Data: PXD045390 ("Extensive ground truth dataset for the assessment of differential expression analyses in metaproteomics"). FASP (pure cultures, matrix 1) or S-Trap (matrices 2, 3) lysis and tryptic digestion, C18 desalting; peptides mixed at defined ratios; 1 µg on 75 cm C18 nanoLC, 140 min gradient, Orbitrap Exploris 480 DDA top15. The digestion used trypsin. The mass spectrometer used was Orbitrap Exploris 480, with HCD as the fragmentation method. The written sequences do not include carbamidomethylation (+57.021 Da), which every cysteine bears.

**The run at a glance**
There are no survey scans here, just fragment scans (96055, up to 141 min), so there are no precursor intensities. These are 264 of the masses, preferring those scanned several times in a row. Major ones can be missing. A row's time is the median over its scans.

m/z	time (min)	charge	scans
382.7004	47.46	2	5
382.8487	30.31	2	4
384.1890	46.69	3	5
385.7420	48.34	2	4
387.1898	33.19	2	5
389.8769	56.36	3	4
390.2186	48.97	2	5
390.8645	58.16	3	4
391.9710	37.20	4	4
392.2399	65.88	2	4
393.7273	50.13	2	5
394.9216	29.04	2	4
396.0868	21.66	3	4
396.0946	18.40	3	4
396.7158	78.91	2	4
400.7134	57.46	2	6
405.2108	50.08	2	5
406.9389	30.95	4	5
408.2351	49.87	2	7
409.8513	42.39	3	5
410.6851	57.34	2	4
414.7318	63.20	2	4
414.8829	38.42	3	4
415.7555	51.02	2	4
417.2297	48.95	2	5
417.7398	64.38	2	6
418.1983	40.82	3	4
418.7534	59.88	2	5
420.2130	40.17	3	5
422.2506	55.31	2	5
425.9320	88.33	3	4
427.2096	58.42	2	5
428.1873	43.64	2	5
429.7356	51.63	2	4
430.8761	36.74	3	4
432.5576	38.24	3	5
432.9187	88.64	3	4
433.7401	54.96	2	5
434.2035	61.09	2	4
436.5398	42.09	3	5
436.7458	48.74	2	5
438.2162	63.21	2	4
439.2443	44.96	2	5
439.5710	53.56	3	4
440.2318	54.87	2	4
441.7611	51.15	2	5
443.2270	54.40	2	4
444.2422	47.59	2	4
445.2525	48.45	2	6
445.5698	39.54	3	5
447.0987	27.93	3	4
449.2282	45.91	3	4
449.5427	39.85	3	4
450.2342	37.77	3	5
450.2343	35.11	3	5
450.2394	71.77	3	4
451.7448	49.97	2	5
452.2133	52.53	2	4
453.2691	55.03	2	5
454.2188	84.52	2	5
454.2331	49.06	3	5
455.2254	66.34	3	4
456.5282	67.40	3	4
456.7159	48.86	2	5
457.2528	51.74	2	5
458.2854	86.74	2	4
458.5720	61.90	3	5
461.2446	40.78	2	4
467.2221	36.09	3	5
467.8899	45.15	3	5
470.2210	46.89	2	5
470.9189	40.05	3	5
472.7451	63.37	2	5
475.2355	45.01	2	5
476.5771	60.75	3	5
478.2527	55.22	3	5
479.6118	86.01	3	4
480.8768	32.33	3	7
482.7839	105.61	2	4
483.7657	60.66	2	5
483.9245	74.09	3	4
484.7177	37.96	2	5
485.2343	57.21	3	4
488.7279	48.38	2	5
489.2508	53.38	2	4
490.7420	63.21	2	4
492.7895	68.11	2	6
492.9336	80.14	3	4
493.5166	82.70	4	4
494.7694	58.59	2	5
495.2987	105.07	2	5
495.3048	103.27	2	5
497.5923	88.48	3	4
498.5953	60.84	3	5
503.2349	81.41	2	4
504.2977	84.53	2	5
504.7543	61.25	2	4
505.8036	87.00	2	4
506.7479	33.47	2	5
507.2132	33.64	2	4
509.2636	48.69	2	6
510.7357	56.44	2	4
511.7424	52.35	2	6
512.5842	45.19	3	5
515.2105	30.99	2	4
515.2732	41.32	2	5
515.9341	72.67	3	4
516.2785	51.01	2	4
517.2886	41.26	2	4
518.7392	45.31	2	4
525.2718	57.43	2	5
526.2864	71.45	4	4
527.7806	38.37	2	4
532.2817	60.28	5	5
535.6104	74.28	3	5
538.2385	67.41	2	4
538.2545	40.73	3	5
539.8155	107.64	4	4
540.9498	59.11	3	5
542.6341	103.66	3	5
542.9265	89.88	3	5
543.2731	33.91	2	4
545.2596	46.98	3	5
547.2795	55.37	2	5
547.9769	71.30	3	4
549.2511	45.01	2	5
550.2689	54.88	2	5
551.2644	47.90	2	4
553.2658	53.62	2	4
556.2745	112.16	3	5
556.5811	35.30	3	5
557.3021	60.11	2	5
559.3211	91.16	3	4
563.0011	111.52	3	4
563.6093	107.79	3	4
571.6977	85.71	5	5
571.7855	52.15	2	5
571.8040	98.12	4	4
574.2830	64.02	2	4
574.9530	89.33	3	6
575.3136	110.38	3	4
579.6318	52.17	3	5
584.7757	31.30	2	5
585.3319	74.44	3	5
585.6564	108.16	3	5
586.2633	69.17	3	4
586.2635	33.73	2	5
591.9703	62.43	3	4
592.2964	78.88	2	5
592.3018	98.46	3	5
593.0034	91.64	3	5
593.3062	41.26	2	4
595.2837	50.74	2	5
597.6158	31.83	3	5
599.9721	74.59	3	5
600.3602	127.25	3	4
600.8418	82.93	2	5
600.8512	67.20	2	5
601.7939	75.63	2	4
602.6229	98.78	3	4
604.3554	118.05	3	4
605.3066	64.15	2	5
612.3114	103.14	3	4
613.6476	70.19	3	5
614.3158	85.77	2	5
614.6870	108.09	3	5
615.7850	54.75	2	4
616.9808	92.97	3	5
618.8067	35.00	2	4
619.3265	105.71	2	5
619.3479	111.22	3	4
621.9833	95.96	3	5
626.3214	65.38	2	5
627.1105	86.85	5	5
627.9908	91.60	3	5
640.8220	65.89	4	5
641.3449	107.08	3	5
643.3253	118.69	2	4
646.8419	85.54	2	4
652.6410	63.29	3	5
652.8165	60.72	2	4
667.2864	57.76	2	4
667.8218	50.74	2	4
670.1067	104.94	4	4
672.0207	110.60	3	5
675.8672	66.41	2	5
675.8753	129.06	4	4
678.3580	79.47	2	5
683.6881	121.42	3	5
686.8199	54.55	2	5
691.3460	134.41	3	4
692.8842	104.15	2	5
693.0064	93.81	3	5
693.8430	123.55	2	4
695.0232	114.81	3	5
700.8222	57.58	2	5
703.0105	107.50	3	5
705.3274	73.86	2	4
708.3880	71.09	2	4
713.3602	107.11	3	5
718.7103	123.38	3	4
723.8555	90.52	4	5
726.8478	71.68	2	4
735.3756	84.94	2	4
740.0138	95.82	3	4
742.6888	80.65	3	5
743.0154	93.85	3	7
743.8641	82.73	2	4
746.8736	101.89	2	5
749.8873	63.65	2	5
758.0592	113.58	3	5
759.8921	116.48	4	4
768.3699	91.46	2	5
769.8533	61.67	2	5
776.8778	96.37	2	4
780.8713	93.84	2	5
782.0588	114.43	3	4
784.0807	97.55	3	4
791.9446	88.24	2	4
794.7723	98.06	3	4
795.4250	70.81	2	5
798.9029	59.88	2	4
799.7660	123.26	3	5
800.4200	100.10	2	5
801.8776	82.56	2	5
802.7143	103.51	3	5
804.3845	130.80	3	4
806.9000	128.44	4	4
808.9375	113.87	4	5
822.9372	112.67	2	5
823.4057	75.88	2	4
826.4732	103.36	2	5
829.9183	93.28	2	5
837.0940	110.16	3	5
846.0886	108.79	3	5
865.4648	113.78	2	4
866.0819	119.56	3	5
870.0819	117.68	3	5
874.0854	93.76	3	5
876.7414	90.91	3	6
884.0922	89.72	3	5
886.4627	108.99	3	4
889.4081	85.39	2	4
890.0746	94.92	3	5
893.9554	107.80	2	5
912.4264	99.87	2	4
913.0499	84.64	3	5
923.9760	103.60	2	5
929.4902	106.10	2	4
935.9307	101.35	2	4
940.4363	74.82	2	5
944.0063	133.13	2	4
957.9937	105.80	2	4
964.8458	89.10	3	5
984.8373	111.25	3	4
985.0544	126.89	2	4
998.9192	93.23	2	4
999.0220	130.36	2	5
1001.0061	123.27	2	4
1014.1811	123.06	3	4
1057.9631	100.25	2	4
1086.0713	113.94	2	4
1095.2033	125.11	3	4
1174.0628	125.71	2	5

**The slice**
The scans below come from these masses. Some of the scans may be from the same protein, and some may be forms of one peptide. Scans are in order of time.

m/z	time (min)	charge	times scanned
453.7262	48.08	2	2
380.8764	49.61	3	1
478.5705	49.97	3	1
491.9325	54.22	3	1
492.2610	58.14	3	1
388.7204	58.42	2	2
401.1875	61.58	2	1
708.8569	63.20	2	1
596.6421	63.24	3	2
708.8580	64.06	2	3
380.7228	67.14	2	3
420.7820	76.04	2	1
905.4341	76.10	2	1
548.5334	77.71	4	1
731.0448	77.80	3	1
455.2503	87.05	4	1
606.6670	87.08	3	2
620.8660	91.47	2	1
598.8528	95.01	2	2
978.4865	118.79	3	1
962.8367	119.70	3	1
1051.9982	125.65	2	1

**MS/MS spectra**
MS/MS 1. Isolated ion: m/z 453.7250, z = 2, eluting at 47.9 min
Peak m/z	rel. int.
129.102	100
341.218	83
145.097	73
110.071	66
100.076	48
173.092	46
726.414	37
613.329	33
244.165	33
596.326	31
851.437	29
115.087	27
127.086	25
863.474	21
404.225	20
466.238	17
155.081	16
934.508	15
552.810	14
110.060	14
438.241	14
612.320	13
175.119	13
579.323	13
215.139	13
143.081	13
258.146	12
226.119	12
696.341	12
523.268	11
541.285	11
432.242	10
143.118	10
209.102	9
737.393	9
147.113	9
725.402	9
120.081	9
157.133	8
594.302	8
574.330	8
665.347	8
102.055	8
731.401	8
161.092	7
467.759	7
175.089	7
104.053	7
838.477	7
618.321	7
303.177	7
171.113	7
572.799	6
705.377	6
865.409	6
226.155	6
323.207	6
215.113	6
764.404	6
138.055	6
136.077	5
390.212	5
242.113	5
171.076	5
Annotation: nothing assigned
Interpretation: unassigned

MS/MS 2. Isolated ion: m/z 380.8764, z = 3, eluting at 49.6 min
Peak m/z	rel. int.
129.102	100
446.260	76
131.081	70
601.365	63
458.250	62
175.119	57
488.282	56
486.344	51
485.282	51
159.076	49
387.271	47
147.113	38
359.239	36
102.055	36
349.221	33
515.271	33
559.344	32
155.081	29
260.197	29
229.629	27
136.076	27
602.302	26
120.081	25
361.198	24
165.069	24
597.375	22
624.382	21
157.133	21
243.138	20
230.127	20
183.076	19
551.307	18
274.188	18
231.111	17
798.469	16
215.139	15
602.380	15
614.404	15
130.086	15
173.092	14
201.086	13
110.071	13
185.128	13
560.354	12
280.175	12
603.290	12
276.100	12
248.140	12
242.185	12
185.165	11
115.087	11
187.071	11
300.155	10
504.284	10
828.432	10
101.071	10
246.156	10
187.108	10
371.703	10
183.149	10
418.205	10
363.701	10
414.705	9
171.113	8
Annotation:
102.06,immonium E
175.12,y1
229.63,y3 2+
242.19,b2
361.20,y2
414.71,y7 2+
458.25,y3
515.27,y4
602.30,y5
Interpretation: LKAPESGPWR (prob. 0.99)
Source protein: Pyridoxamine oxidase protein (RL3536, Q1MDF3, Rhizobium johnstonii)

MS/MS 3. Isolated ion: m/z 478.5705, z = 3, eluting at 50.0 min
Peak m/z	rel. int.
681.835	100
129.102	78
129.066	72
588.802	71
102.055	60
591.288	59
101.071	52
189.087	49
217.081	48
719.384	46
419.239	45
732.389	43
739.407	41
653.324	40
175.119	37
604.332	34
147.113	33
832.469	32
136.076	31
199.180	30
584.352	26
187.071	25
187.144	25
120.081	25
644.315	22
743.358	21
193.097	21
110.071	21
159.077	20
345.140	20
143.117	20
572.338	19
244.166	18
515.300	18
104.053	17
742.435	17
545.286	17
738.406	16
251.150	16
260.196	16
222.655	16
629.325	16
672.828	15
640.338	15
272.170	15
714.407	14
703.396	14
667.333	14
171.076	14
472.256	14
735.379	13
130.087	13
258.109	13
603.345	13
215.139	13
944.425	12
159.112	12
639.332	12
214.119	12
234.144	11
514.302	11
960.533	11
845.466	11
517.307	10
Annotation:
101.07,a2
102.06,immonium E
120.08,immonium F
129.07,b2
159.08,int GE-CO
175.12,y1
187.07,int GE
189.09,int ES-CO
217.08,int ES
258.11,b3
272.17,y2
345.14,b4
419.24,y3
472.26,y8-NH3 2+
545.29,y9 2+
588.80,y10 2+
591.29,y5
644.32,y11-H2O 2+
653.32,y11 2+
672.83,y12-H2O 2+
681.84,y12 2+
719.38,y6
832.47,y7
960.53,y8
Interpretation: AGESEQLKGDFPR (prob. 0.99)
Source protein: histidine kinase (feuQ, Q1MJD1, Rhizobium johnstonii)

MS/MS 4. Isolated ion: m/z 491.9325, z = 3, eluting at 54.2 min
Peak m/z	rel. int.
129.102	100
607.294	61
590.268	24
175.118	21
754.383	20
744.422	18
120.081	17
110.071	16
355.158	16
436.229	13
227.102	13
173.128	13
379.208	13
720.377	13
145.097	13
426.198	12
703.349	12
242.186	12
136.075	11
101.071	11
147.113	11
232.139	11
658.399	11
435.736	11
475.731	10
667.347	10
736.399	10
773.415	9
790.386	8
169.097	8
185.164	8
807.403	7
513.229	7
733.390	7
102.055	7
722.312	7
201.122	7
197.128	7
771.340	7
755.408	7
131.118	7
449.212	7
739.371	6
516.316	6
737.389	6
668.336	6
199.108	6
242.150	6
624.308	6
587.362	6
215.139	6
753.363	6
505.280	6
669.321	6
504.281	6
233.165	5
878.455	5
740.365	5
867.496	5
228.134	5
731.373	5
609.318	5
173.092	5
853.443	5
Annotation:
101.07,immonium Q
102.06,immonium E
120.08,immonium F
175.12,y1
232.14,y2
242.19,b2
355.16,int PEQ
379.21,y3
426.20,int PEQA
436.23,y4
513.23,int PEQAS
590.27,y6-NH3
607.29,y6
703.35,y7-NH3
720.38,y7
736.40,b7-H2O
737.39,precursor 2+
790.39,y8-NH3
807.40,y8
867.50,b8
Interpretation: LKPEQASLNGGFGR (prob. 0.98)
Source protein: Pyridoxamine oxidase protein (RL3536, Q1MDF3, Rhizobium johnstonii)

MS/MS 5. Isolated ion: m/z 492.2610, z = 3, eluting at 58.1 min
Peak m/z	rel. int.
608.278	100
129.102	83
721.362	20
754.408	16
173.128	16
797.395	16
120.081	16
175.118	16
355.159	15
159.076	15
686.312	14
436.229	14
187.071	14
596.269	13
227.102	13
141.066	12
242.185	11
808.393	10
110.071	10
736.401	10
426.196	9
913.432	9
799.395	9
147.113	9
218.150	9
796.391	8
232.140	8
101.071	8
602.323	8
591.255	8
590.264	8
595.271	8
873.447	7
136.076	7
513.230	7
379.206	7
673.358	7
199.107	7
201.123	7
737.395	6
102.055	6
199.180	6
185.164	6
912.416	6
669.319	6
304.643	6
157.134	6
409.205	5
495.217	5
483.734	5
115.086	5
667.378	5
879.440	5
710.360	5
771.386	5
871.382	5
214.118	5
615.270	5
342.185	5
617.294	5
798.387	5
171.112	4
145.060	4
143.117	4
Against scan 4, this peptide measures about 0.99 Da heavier. Recurring here: scan 4's b2, y1, y2, y3 and y4. Moved by the same mass: scan 4's y6 to 608.28, y7 to 721.36, y8 to 808.39.
Annotation:
101.07,immonium Q
102.06,immonium E
120.08,immonium F
175.12,y1
232.14,y2
242.19,b2
304.64,y6 2+
355.16,int PEQ
379.21,y3
426.20,int PEQA
436.23,y4
513.23,int PEQAS
591.26,y6-NH3
608.28,y6
617.29,y12 2+
667.38,b6
721.36,y7
736.40,b7-H2O
754.41,b7
808.39,y8
Interpretation: LKPEQASLN[Deamidated]GGFGR (prob. 0.90)
Source protein: Pyridoxamine oxidase protein (RL3536, Q1MDF3, Rhizobium johnstonii)

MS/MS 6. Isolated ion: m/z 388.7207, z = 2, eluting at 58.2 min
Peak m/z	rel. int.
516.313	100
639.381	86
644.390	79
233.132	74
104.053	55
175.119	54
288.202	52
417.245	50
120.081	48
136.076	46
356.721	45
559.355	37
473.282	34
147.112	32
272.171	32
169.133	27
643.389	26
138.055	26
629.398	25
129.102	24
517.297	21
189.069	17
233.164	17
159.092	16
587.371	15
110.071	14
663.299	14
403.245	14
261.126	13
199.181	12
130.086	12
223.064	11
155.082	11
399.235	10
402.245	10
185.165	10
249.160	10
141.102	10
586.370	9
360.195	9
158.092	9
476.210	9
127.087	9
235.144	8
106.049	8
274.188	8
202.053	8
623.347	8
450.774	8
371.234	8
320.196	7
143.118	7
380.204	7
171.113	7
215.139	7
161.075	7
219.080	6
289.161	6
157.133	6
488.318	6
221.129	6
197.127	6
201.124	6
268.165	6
Annotation:
104.05,immonium M
129.10,y1-H2O
130.09,y1-NH3
147.11,y1
197.13,b2-CH4SO
233.13,a2
261.13,b2
356.72,precursor-CH4SO 2+
360.20,b3
380.20,precursor-NH3 2+
399.24,y4-H2O
417.25,y4
516.31,y5
629.40,y6
Interpretation: M[Oxidation]LVGNVK (prob. 0.65); M[Oxidation]LVAQAK (prob. 0.30)
Source protein: DUF5712 family protein (KQP74_00570, A0AB38UEF8, Bacteroides thetaiotaomicron), if the peptide is right
Probable second peptide in the scan: MGLALNR (2+, m/z 387.72): y1 175.12, b2 189.07, y2 289.16, y3 402.25, y4 473.28, y5 586.37, y6 643.39

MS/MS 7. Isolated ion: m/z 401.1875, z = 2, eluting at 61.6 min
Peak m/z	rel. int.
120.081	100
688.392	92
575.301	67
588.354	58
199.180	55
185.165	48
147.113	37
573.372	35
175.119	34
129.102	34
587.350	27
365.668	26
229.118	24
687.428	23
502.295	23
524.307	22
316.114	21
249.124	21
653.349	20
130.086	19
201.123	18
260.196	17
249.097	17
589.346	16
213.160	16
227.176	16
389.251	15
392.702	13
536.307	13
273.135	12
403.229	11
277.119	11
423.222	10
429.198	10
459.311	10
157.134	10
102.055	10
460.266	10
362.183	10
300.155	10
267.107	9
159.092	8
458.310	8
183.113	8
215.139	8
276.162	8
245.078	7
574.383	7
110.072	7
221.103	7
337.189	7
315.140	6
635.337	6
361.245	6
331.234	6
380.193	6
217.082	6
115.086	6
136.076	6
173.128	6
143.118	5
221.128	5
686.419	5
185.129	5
Annotation: nothing assigned
Interpretation: unknown

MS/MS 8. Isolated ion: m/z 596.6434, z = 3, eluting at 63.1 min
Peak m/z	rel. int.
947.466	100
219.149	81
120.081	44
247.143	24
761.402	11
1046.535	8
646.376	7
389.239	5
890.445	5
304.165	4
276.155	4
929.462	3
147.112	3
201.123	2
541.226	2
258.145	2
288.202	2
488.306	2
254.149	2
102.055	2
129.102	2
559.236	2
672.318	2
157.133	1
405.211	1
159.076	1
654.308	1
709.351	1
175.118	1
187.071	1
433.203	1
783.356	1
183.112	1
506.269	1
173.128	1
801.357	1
Annotation:
102.06,immonium E
173.13,a2
175.12,y1
183.11,b2-H2O
201.12,b2
254.15,b3-H2O
672.32,y7-NH3
709.35,y14 2+
Interpretation: LSAVEAGEDVKGVEASAR (prob. 0.60)
Source protein: histidine kinase (feuQ, Q1MJD1, Rhizobium johnstonii), if the peptide is right
Probable second peptide in the scan: FVGEDGTVIEK (2+, m/z 597.31): y1 147.11, b2 247.14, y2 276.16, b3 304.17, y3 389.24, y4 488.31, y6 646.38, y7 761.40, y8 890.45, y9 947.47, y10 1046.54

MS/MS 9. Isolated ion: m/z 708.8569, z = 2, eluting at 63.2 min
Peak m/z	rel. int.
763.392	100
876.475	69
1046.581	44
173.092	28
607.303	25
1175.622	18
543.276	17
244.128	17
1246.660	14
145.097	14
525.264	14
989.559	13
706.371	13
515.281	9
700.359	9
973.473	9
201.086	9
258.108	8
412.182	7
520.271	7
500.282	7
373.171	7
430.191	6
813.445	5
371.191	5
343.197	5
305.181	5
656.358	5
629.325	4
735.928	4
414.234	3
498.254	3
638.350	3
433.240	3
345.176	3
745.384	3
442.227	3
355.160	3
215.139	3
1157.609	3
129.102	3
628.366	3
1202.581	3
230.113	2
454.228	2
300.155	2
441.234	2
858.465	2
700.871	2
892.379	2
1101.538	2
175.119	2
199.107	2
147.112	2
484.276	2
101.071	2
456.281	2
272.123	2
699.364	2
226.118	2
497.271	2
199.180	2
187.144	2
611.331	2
Annotation:
101.07,immonium Q
175.12,y1
187.14,a2
215.14,b2
500.28,y4
629.33,y5
700.36,y6
813.45,y7
973.47,y8
1101.54,y9
1202.58,y10
Interpretation: LTTQCLAEPVER (prob. 0.90)
Source protein: Pyridoxamine oxidase protein (RL3536, Q1MDF3, Rhizobium johnstonii)

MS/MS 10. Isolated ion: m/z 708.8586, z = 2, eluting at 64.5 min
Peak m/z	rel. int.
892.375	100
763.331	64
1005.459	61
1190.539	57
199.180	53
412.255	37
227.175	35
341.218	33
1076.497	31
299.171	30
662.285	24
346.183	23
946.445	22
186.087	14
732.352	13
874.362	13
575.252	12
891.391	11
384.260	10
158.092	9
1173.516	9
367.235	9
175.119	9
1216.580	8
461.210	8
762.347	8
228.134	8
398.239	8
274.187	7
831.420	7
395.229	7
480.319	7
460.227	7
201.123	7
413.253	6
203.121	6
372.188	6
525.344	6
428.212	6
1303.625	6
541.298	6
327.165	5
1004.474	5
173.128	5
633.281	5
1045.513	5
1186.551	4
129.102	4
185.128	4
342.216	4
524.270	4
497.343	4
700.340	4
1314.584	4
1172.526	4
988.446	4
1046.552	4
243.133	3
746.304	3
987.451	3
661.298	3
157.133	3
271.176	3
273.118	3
Annotation:
158.09,y1-NH3
173.13,a2
175.12,y1
201.12,b2
274.19,y2
372.19,b4
633.28,y5
700.34,precursor-NH3 2+
732.35,y6
831.42,y7
946.45,y8
1045.51,y9
1216.58,y11
Interpretation: VTGNVDVVEDDVR (prob. 0.90)
Source protein: histidine kinase (feuQ, Q1MJD1, Rhizobium johnstonii)

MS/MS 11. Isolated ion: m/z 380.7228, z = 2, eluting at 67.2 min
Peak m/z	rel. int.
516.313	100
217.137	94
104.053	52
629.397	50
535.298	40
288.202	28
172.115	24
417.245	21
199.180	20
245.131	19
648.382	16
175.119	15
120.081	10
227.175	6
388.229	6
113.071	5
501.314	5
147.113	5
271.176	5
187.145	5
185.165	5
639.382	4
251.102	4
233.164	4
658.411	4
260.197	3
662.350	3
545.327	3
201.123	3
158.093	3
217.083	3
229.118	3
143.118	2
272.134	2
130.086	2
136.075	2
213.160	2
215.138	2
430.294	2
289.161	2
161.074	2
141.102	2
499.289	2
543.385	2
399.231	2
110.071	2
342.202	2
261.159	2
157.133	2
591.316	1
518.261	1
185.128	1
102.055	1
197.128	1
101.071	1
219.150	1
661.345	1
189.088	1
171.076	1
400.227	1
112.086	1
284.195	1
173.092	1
Annotation:
104.05,immonium M
130.09,y1-NH3
147.11,y1
185.17,int LV-CO
213.16,int LV
217.14,a2
245.13,b2
417.25,y4
499.29,y5-NH3
516.31,y5
629.40,y6
Interpretation: MLVGNVK (prob. 0.85)
Source protein: DUF5712 family protein (KQP74_00570, A0AB38UEF8, Bacteroides thetaiotaomicron)

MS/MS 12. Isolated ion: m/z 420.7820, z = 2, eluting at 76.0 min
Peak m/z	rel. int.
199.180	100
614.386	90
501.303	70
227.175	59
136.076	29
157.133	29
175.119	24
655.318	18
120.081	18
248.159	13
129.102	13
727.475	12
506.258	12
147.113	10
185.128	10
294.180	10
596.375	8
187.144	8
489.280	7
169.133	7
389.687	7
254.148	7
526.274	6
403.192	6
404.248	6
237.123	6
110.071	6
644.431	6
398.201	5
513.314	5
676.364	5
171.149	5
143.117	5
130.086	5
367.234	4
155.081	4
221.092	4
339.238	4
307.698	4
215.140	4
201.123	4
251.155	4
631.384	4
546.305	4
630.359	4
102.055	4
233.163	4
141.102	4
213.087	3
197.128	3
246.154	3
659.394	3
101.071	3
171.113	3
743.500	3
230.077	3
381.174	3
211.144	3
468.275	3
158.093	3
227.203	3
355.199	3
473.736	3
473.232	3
Annotation:
129.10,y1-H2O
130.09,y1-NH3
147.11,y1
155.08,int PG
199.18,a2
201.12,int VT
211.14,int LP
227.18,b2
248.16,y2
251.16,y5 2+
254.15,int PGV
307.70,y6 2+
355.20,int PGVT
367.23,int LPGV
404.25,y4
501.30,y5
596.38,y6-H2O
614.39,y6
727.48,y7
Interpretation: LILPGVTK (prob. 0.95)
Source protein: histidine kinase (feuQ, Q1MJD1, Rhizobium johnstonii)

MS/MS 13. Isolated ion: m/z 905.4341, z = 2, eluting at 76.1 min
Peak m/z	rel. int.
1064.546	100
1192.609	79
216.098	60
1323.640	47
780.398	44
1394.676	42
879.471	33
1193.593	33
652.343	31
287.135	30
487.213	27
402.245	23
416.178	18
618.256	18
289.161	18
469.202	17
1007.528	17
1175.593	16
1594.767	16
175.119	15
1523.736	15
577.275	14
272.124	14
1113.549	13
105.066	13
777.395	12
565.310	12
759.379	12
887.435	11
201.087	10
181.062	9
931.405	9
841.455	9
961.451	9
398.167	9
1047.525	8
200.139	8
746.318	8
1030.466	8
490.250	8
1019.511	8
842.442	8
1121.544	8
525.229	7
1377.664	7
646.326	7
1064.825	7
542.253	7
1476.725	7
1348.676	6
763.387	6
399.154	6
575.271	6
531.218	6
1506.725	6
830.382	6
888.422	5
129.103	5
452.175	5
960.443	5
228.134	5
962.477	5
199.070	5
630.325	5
Annotation:
175.12,y1
199.07,b2-NH3
200.14,int QV-CO
201.09,int AE
216.10,b2
228.13,int QV
272.12,int AEA
287.14,b3
289.16,y2
398.17,b4-H2O
399.15,b4-NH3
402.25,y3
416.18,b4
469.20,b5-H2O
487.21,b5
565.31,y4
618.26,b6
652.34,y5
746.32,b7
763.39,y6-NH3
780.40,y6
879.47,y7
931.41,b9
1007.53,y8
1030.47,b10
1047.53,y9-NH3
1064.55,y9
1175.59,y10-NH3
1192.61,y10
1323.64,y11
1377.66,y12-NH3
1394.68,y12
1506.73,y13-NH3
1523.74,y13
1594.77,y14
Interpretation: SQAEAMQGQVQSYLNR (prob. 0.99)
Source protein: histidine kinase (feuQ, Q1MJD1, Rhizobium johnstonii)

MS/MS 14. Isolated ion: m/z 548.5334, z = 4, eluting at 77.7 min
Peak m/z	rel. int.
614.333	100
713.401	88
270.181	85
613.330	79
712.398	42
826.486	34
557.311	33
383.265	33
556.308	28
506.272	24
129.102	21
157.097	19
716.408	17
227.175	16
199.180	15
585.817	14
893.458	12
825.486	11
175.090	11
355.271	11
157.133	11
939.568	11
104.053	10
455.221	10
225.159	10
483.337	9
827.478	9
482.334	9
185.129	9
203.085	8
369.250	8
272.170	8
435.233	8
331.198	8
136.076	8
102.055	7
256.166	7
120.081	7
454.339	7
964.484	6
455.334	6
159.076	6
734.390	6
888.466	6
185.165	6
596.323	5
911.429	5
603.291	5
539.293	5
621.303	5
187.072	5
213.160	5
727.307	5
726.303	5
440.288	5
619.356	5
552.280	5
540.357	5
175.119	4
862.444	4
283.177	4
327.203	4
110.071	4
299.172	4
Annotation:
102.06,immonium E
110.07,immonium H
136.08,immonium Y
175.12,y1
272.17,y2
435.23,y3
506.27,y4
585.82,y11 2+
603.29,b6-H2O
619.36,y5
621.30,b6
716.41,y6
734.39,b7
888.47,y8
Interpretation: DPHASLLTGEPGKGDPLAYPR (prob. 0.90)
Source protein: Pyridoxamine oxidase protein (RL3536, Q1MDF3, Rhizobium johnstonii)
Probable second peptide in the scan: GVLLVGPPGTGK (2+, m/z 547.83): b2 157.10, b3 270.18, b4 383.27, b5 482.33, y6 556.31, y7 613.33, y8 712.40, y9 825.49

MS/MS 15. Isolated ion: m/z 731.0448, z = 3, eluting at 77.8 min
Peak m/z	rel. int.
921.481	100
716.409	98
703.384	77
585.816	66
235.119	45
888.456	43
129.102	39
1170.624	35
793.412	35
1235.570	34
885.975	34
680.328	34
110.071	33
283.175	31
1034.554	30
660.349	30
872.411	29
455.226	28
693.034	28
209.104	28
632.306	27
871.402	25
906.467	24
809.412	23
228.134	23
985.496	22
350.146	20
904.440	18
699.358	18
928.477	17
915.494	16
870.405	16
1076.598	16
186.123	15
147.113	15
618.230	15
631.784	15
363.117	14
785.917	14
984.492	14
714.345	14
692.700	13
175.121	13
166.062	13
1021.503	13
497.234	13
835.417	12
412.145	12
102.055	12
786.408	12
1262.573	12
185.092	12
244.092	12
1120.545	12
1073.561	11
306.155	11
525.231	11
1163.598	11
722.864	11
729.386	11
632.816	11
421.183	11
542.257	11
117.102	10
The same neutral mass as scan 14, in a different charge state and at about the same time. Recurring here: that scan's y1, y6, y8 and y11 2+.
Annotation:
102.06,immonium E
110.07,immonium H
175.12,y1
185.09,a2
283.18,int PGK
306.16,int PHA
350.15,b3
421.18,b4
455.23,int PGKGD
585.82,y11 2+
660.35,y19 3+
692.70,y20 3+
693.03,y20 3+ iso1
716.41,y6
729.39,y14 2+
785.92,y15 2+
835.42,b8
885.98,y17 2+
888.46,y8
921.48,y18 2+
1021.50,b10
1073.56,y10
1170.62,y11
Interpretation: DPHASLLTGEPGKGDPLAYPR (prob. 0.99)
Source protein: Pyridoxamine oxidase protein (RL3536, Q1MDF3, Rhizobium johnstonii)
Probable second peptide in the scan: GAGNEIQLTDGM[Oxidation]LK (2+, m/z 731.86): y1 147.11, b6 542.26, y6 680.33, y7 793.41, y9 1034.55, y10 1163.60

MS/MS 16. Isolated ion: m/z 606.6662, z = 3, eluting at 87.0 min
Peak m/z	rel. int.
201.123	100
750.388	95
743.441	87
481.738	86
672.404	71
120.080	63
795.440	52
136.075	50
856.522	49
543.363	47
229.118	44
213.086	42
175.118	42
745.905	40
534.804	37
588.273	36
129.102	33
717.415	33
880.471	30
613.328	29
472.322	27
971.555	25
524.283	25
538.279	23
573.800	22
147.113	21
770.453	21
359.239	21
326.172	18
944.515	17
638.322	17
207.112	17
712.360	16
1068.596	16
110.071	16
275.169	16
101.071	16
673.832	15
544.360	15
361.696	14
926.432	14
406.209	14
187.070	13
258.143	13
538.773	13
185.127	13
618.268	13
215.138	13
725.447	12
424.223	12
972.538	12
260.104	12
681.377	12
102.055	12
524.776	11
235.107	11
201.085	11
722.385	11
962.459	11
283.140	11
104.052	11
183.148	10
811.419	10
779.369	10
Annotation:
102.06,immonium E
110.07,immonium H
175.12,y1
185.13,int IA
201.09,int AE
201.12,a2
213.09,int PD
229.12,b2
326.17,int PDI
359.24,y3
424.22,b7 2+
472.32,y4
481.74,b8 2+
534.80,y10 2+
538.28,b9 2+
543.36,y5
573.80,b10 2+
613.33,b5
638.32,b11 2+
672.40,y6
673.83,b12 2+
681.38,y12 2+
743.44,y7
745.91,y13 2+
750.39,b6
795.44,y14 2+
856.52,y8
962.46,b8
971.56,y9
1068.60,y10
Interpretation: DLVERHPDIAEALAIR (prob. 0.99)
Source protein: Pyridoxamine oxidase protein (RL3536, Q1MDF3, Rhizobium johnstonii)

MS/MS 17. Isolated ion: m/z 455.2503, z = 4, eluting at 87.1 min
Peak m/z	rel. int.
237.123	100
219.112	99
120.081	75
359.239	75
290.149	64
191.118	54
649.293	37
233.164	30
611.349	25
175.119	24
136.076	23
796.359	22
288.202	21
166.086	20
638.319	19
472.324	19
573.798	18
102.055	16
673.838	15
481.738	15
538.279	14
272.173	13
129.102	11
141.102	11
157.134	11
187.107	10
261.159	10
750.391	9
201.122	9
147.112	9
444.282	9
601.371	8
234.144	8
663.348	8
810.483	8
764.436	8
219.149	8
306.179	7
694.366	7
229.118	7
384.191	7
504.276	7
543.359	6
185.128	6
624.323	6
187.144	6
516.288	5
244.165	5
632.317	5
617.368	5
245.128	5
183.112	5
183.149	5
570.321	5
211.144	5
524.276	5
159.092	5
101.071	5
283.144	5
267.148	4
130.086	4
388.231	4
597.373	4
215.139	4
Same neutral mass as scan 16, in a different charge state and at about the same time. The peaks in common include that scan's b9 2+, b10 2+, b11 2+, b12 2+, y1, y3, y4 and y5.
Annotation:
102.06,immonium E
175.12,y1
201.12,a2
229.12,b2
288.20,y2
359.24,y3
472.32,y4
481.74,b8 2+
538.28,b9 2+
543.36,y5
573.80,b10 2+
638.32,b11 2+
673.84,b12 2+
750.39,b6
Interpretation: DLVERHPDIAEALAIR (prob. 0.99)
Source protein: Pyridoxamine oxidase protein (RL3536, Q1MDF3, Rhizobium johnstonii)

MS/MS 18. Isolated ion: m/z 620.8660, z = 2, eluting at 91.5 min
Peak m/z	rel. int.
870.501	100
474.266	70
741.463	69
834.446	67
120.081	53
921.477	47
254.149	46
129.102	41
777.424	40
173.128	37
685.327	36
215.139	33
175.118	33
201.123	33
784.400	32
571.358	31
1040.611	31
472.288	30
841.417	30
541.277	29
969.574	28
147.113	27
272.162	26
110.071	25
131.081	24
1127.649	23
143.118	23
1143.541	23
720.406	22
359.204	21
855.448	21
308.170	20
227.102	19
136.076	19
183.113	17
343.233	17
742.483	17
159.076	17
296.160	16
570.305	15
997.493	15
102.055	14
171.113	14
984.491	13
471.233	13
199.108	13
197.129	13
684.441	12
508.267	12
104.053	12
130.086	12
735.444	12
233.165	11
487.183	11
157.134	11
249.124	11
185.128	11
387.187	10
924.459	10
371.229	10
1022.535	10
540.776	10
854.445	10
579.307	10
Annotation:
102.06,immonium E
173.13,a2
175.12,y1
183.11,b2-H2O
201.12,b2
254.15,b3-H2O
272.16,b3
343.23,a4
359.20,y3
371.23,b4
387.19,int SAVE
472.29,y4
571.36,y5
684.44,y6
741.46,y7
870.50,y8
1040.61,y10
1127.65,y11
Interpretation: ISAVEGLVLSPR (prob. 0.99)
Source protein: Uncharacterized protein (RL1080, Q1MKC8, Rhizobium johnstonii)
Probable second peptide in the scan: GIHYVDVGTSGGVFGLER (3+, m/z 621.65): b2 171.11, b3 308.17, b4 471.23, y4 474.27, b5 570.31, b6 685.33, y6 720.41, y7 777.42, b7 784.40, y8 834.45, b8 841.42, y9 921.48, y10 1022.54, b12 1143.54

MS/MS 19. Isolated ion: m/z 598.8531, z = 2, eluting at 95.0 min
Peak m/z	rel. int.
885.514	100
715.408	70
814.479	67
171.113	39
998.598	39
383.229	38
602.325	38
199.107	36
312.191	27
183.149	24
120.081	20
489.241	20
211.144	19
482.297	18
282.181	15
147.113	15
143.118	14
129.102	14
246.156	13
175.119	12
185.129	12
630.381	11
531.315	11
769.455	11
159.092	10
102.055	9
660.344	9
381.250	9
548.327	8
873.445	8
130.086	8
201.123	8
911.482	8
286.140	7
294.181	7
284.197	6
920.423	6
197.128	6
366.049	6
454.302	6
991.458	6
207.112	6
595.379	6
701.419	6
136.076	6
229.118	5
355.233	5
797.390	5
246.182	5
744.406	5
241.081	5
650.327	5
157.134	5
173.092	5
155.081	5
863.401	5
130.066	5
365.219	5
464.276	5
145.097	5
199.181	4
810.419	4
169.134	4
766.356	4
Annotation:
102.06,immonium E
157.13,int IA-CO
171.11,a2
175.12,y1
183.15,int PI-CO
185.13,int IA
199.11,b2
211.14,int PI
246.16,y2
282.18,int PIA
284.20,a3
294.18,b3-H2O
312.19,b3
355.23,a4
365.22,b4-H2O
381.25,int PIAV
383.23,b4
454.30,a5
482.30,b5
489.24,y4
548.33,y10 2+
595.38,b6
602.33,y5
715.41,y6
814.48,y7
885.51,y8
998.60,y9
Interpretation: TPIAVLLNEAR (prob. 0.99)
Source protein: histidine kinase (feuQ, Q1MJD1, Rhizobium johnstonii)

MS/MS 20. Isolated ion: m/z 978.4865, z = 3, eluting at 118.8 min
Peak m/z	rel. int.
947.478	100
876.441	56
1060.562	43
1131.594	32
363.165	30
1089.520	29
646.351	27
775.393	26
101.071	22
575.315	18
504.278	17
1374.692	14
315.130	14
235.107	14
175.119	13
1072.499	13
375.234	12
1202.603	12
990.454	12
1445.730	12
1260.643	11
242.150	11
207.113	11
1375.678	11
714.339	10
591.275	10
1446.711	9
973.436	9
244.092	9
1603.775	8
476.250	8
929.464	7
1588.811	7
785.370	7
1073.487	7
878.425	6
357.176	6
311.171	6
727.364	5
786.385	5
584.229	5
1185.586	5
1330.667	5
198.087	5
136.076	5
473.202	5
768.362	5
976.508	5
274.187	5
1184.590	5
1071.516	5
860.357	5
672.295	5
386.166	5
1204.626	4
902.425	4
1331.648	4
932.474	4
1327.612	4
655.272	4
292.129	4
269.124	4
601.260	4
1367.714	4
Annotation:
101.07,immonium Q
136.08,immonium Y
175.12,y1
207.11,a2
235.11,b2
242.15,int QL
244.09,int NE
274.19,y2
292.13,int YQ
315.13,int ANE
357.18,int QLD
363.17,b3
375.23,y3
386.17,int AANE
476.25,b4
504.28,y4
575.32,y5
591.28,b5
646.35,y6
775.39,y7
876.44,y8
929.46,y9-H2O
947.48,y9
990.45,b9
1060.56,y10
1071.52,b10-H2O
1072.50,b10-NH3
1089.52,b10
1131.59,y11
1184.59,b11-H2O
1185.59,b11-NH3
1202.60,b11
1260.64,y12
1330.67,b12
1374.69,y13
1445.73,y14
Interpretation: AYQLDGNDLVIQSAANEAIATEAAETVR (prob. 0.99)
Source protein: Pyridoxamine oxidase protein (RL3536, Q1MDF3, Rhizobium johnstonii)

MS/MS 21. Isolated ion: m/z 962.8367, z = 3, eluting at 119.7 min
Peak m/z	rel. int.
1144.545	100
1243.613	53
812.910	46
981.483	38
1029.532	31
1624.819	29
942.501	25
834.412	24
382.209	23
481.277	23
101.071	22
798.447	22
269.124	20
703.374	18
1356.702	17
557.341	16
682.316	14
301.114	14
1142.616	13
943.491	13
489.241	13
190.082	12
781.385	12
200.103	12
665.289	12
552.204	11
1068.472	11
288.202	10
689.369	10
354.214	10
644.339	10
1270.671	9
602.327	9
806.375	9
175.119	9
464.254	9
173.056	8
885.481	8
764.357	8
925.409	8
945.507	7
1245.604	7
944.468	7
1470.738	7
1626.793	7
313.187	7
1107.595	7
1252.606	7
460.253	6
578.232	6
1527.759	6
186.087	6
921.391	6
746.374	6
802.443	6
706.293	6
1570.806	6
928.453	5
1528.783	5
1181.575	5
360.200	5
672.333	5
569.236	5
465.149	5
Annotation:
101.07,immonium Q
175.12,y1
200.10,b2
288.20,y2
313.19,b3
460.25,y4
672.33,b6-NH3
689.37,b6
798.45,y7
802.44,b7
885.48,y8
942.50,y9
1029.53,y10
1142.62,y11
1270.67,y13
1356.70,b13-NH3
Interpretation: AQLYNVINSVTIGDQGALSGSPQLGDLR (prob. 0.99)
Source protein: histidine kinase (feuQ, Q1MJD1, Rhizobium johnstonii)
Probable second peptide in the scan: DGQPGNLVYFMTIENAR (2+, m/z 962.96): b2 173.06, b3 301.11, y3 360.20, y4 489.24, y5 602.33, b7 682.32, y6 703.37, b8 781.39, y7 834.41, y8 981.48, y9 1144.55, y10 1243.61, y12 1470.74, y13 1527.76, y14 1624.82

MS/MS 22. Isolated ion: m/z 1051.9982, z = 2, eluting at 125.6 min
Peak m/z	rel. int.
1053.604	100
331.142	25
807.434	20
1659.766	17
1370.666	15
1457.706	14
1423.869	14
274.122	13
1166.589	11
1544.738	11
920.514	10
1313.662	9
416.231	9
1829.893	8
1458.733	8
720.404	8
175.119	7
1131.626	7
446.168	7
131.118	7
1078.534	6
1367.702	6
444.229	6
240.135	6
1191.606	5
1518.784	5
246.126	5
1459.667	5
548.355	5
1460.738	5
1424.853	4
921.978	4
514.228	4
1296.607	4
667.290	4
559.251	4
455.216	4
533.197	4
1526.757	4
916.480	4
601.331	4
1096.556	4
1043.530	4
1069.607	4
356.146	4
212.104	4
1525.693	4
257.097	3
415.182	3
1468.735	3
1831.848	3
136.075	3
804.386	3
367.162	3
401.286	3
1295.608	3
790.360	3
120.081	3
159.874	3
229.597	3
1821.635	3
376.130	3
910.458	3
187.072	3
Annotation:
120.08,immonium F
175.12,y1
246.13,a2
274.12,b2
331.14,b3
401.29,y3
416.23,a4
444.23,b4
446.17,int CGID
548.36,y4
559.25,b5
720.40,y6
807.43,y7
920.51,y8
1166.59,y10
1296.61,y11-NH3
1313.66,y11
1370.67,y12
1457.71,y13
1544.74,y14
1659.77,y15
1829.89,y17
Interpretation: ICGIDSSGFDMISGDFLLR (prob. 0.99)
Source protein: Pyridoxamine oxidase protein (RL3536, Q1MDF3, Rhizobium johnstonii)

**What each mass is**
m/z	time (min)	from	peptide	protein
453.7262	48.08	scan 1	unknown	-
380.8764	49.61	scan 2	LKAPESGPWR	Pyridoxamine oxidase protein (Q1MDF3)
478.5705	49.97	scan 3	AGESEQLKGDFPR	feuQ
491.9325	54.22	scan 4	LKPEQASLNGGFGR	Pyridoxamine oxidase protein (Q1MDF3)
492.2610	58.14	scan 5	LKPEQASLN[Deamidated]GGFGR	Pyridoxamine oxidase protein (Q1MDF3)
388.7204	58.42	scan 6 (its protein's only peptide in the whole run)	M[Oxidation]LVGNVK (uncertain)	DUF5712 family protein (A0AB38UEF8), if the peptide is right (rests on one peptide)
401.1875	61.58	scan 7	unknown	-
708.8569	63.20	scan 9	LTTQCLAEPVER	Pyridoxamine oxidase protein (Q1MDF3)
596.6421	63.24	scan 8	LSAVEAGEDVKGVEASAR (uncertain)	feuQ, if the peptide is right
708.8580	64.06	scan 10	VTGNVDVVEDDVR	feuQ
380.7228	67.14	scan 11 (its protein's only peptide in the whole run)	MLVGNVK	DUF5712 family protein (A0AB38UEF8) (rests on one peptide)
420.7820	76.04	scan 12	LILPGVTK	feuQ
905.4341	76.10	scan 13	SQAEAMQGQVQSYLNR	feuQ
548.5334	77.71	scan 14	DPHASLLTGEPGKGDPLAYPR	Pyridoxamine oxidase protein (Q1MDF3)
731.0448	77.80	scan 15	DPHASLLTGEPGKGDPLAYPR	Pyridoxamine oxidase protein (Q1MDF3)
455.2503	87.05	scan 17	DLVERHPDIAEALAIR	Pyridoxamine oxidase protein (Q1MDF3)
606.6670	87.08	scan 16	DLVERHPDIAEALAIR	Pyridoxamine oxidase protein (Q1MDF3)
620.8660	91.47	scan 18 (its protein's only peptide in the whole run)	ISAVEGLVLSPR	Uncharacterized protein (Q1MKC8) (rests on one peptide)
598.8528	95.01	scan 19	TPIAVLLNEAR	feuQ
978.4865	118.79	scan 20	AYQLDGNDLVIQSAANEAIATEAAETVR	Pyridoxamine oxidase protein (Q1MDF3)
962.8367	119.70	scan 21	AQLYNVINSVTIGDQGALSGSPQLGDLR	feuQ
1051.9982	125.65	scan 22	ICGIDSSGFDMISGDFLLR	Pyridoxamine oxidase protein (Q1MDF3)

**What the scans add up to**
- Scans 2, 4, 5, 9, 14, 15, 16, 17, 20 and 22: 7 peptides of Pyridoxamine oxidase protein (RL3536, Q1MDF3, Rhizobium johnstonii). These scans cover residues 73-105 and 138-224 of its 249 residues.
- Scans 3, 10, 12, 13, 19 and 21: 6 peptides of histidine kinase (feuQ, Q1MJD1, Rhizobium johnstonii). These scans cover residues 47-74, 155-167, 211-223, 259-269, 281-296 and 457-464 of its 467 residues. Scan 8 may belong here too.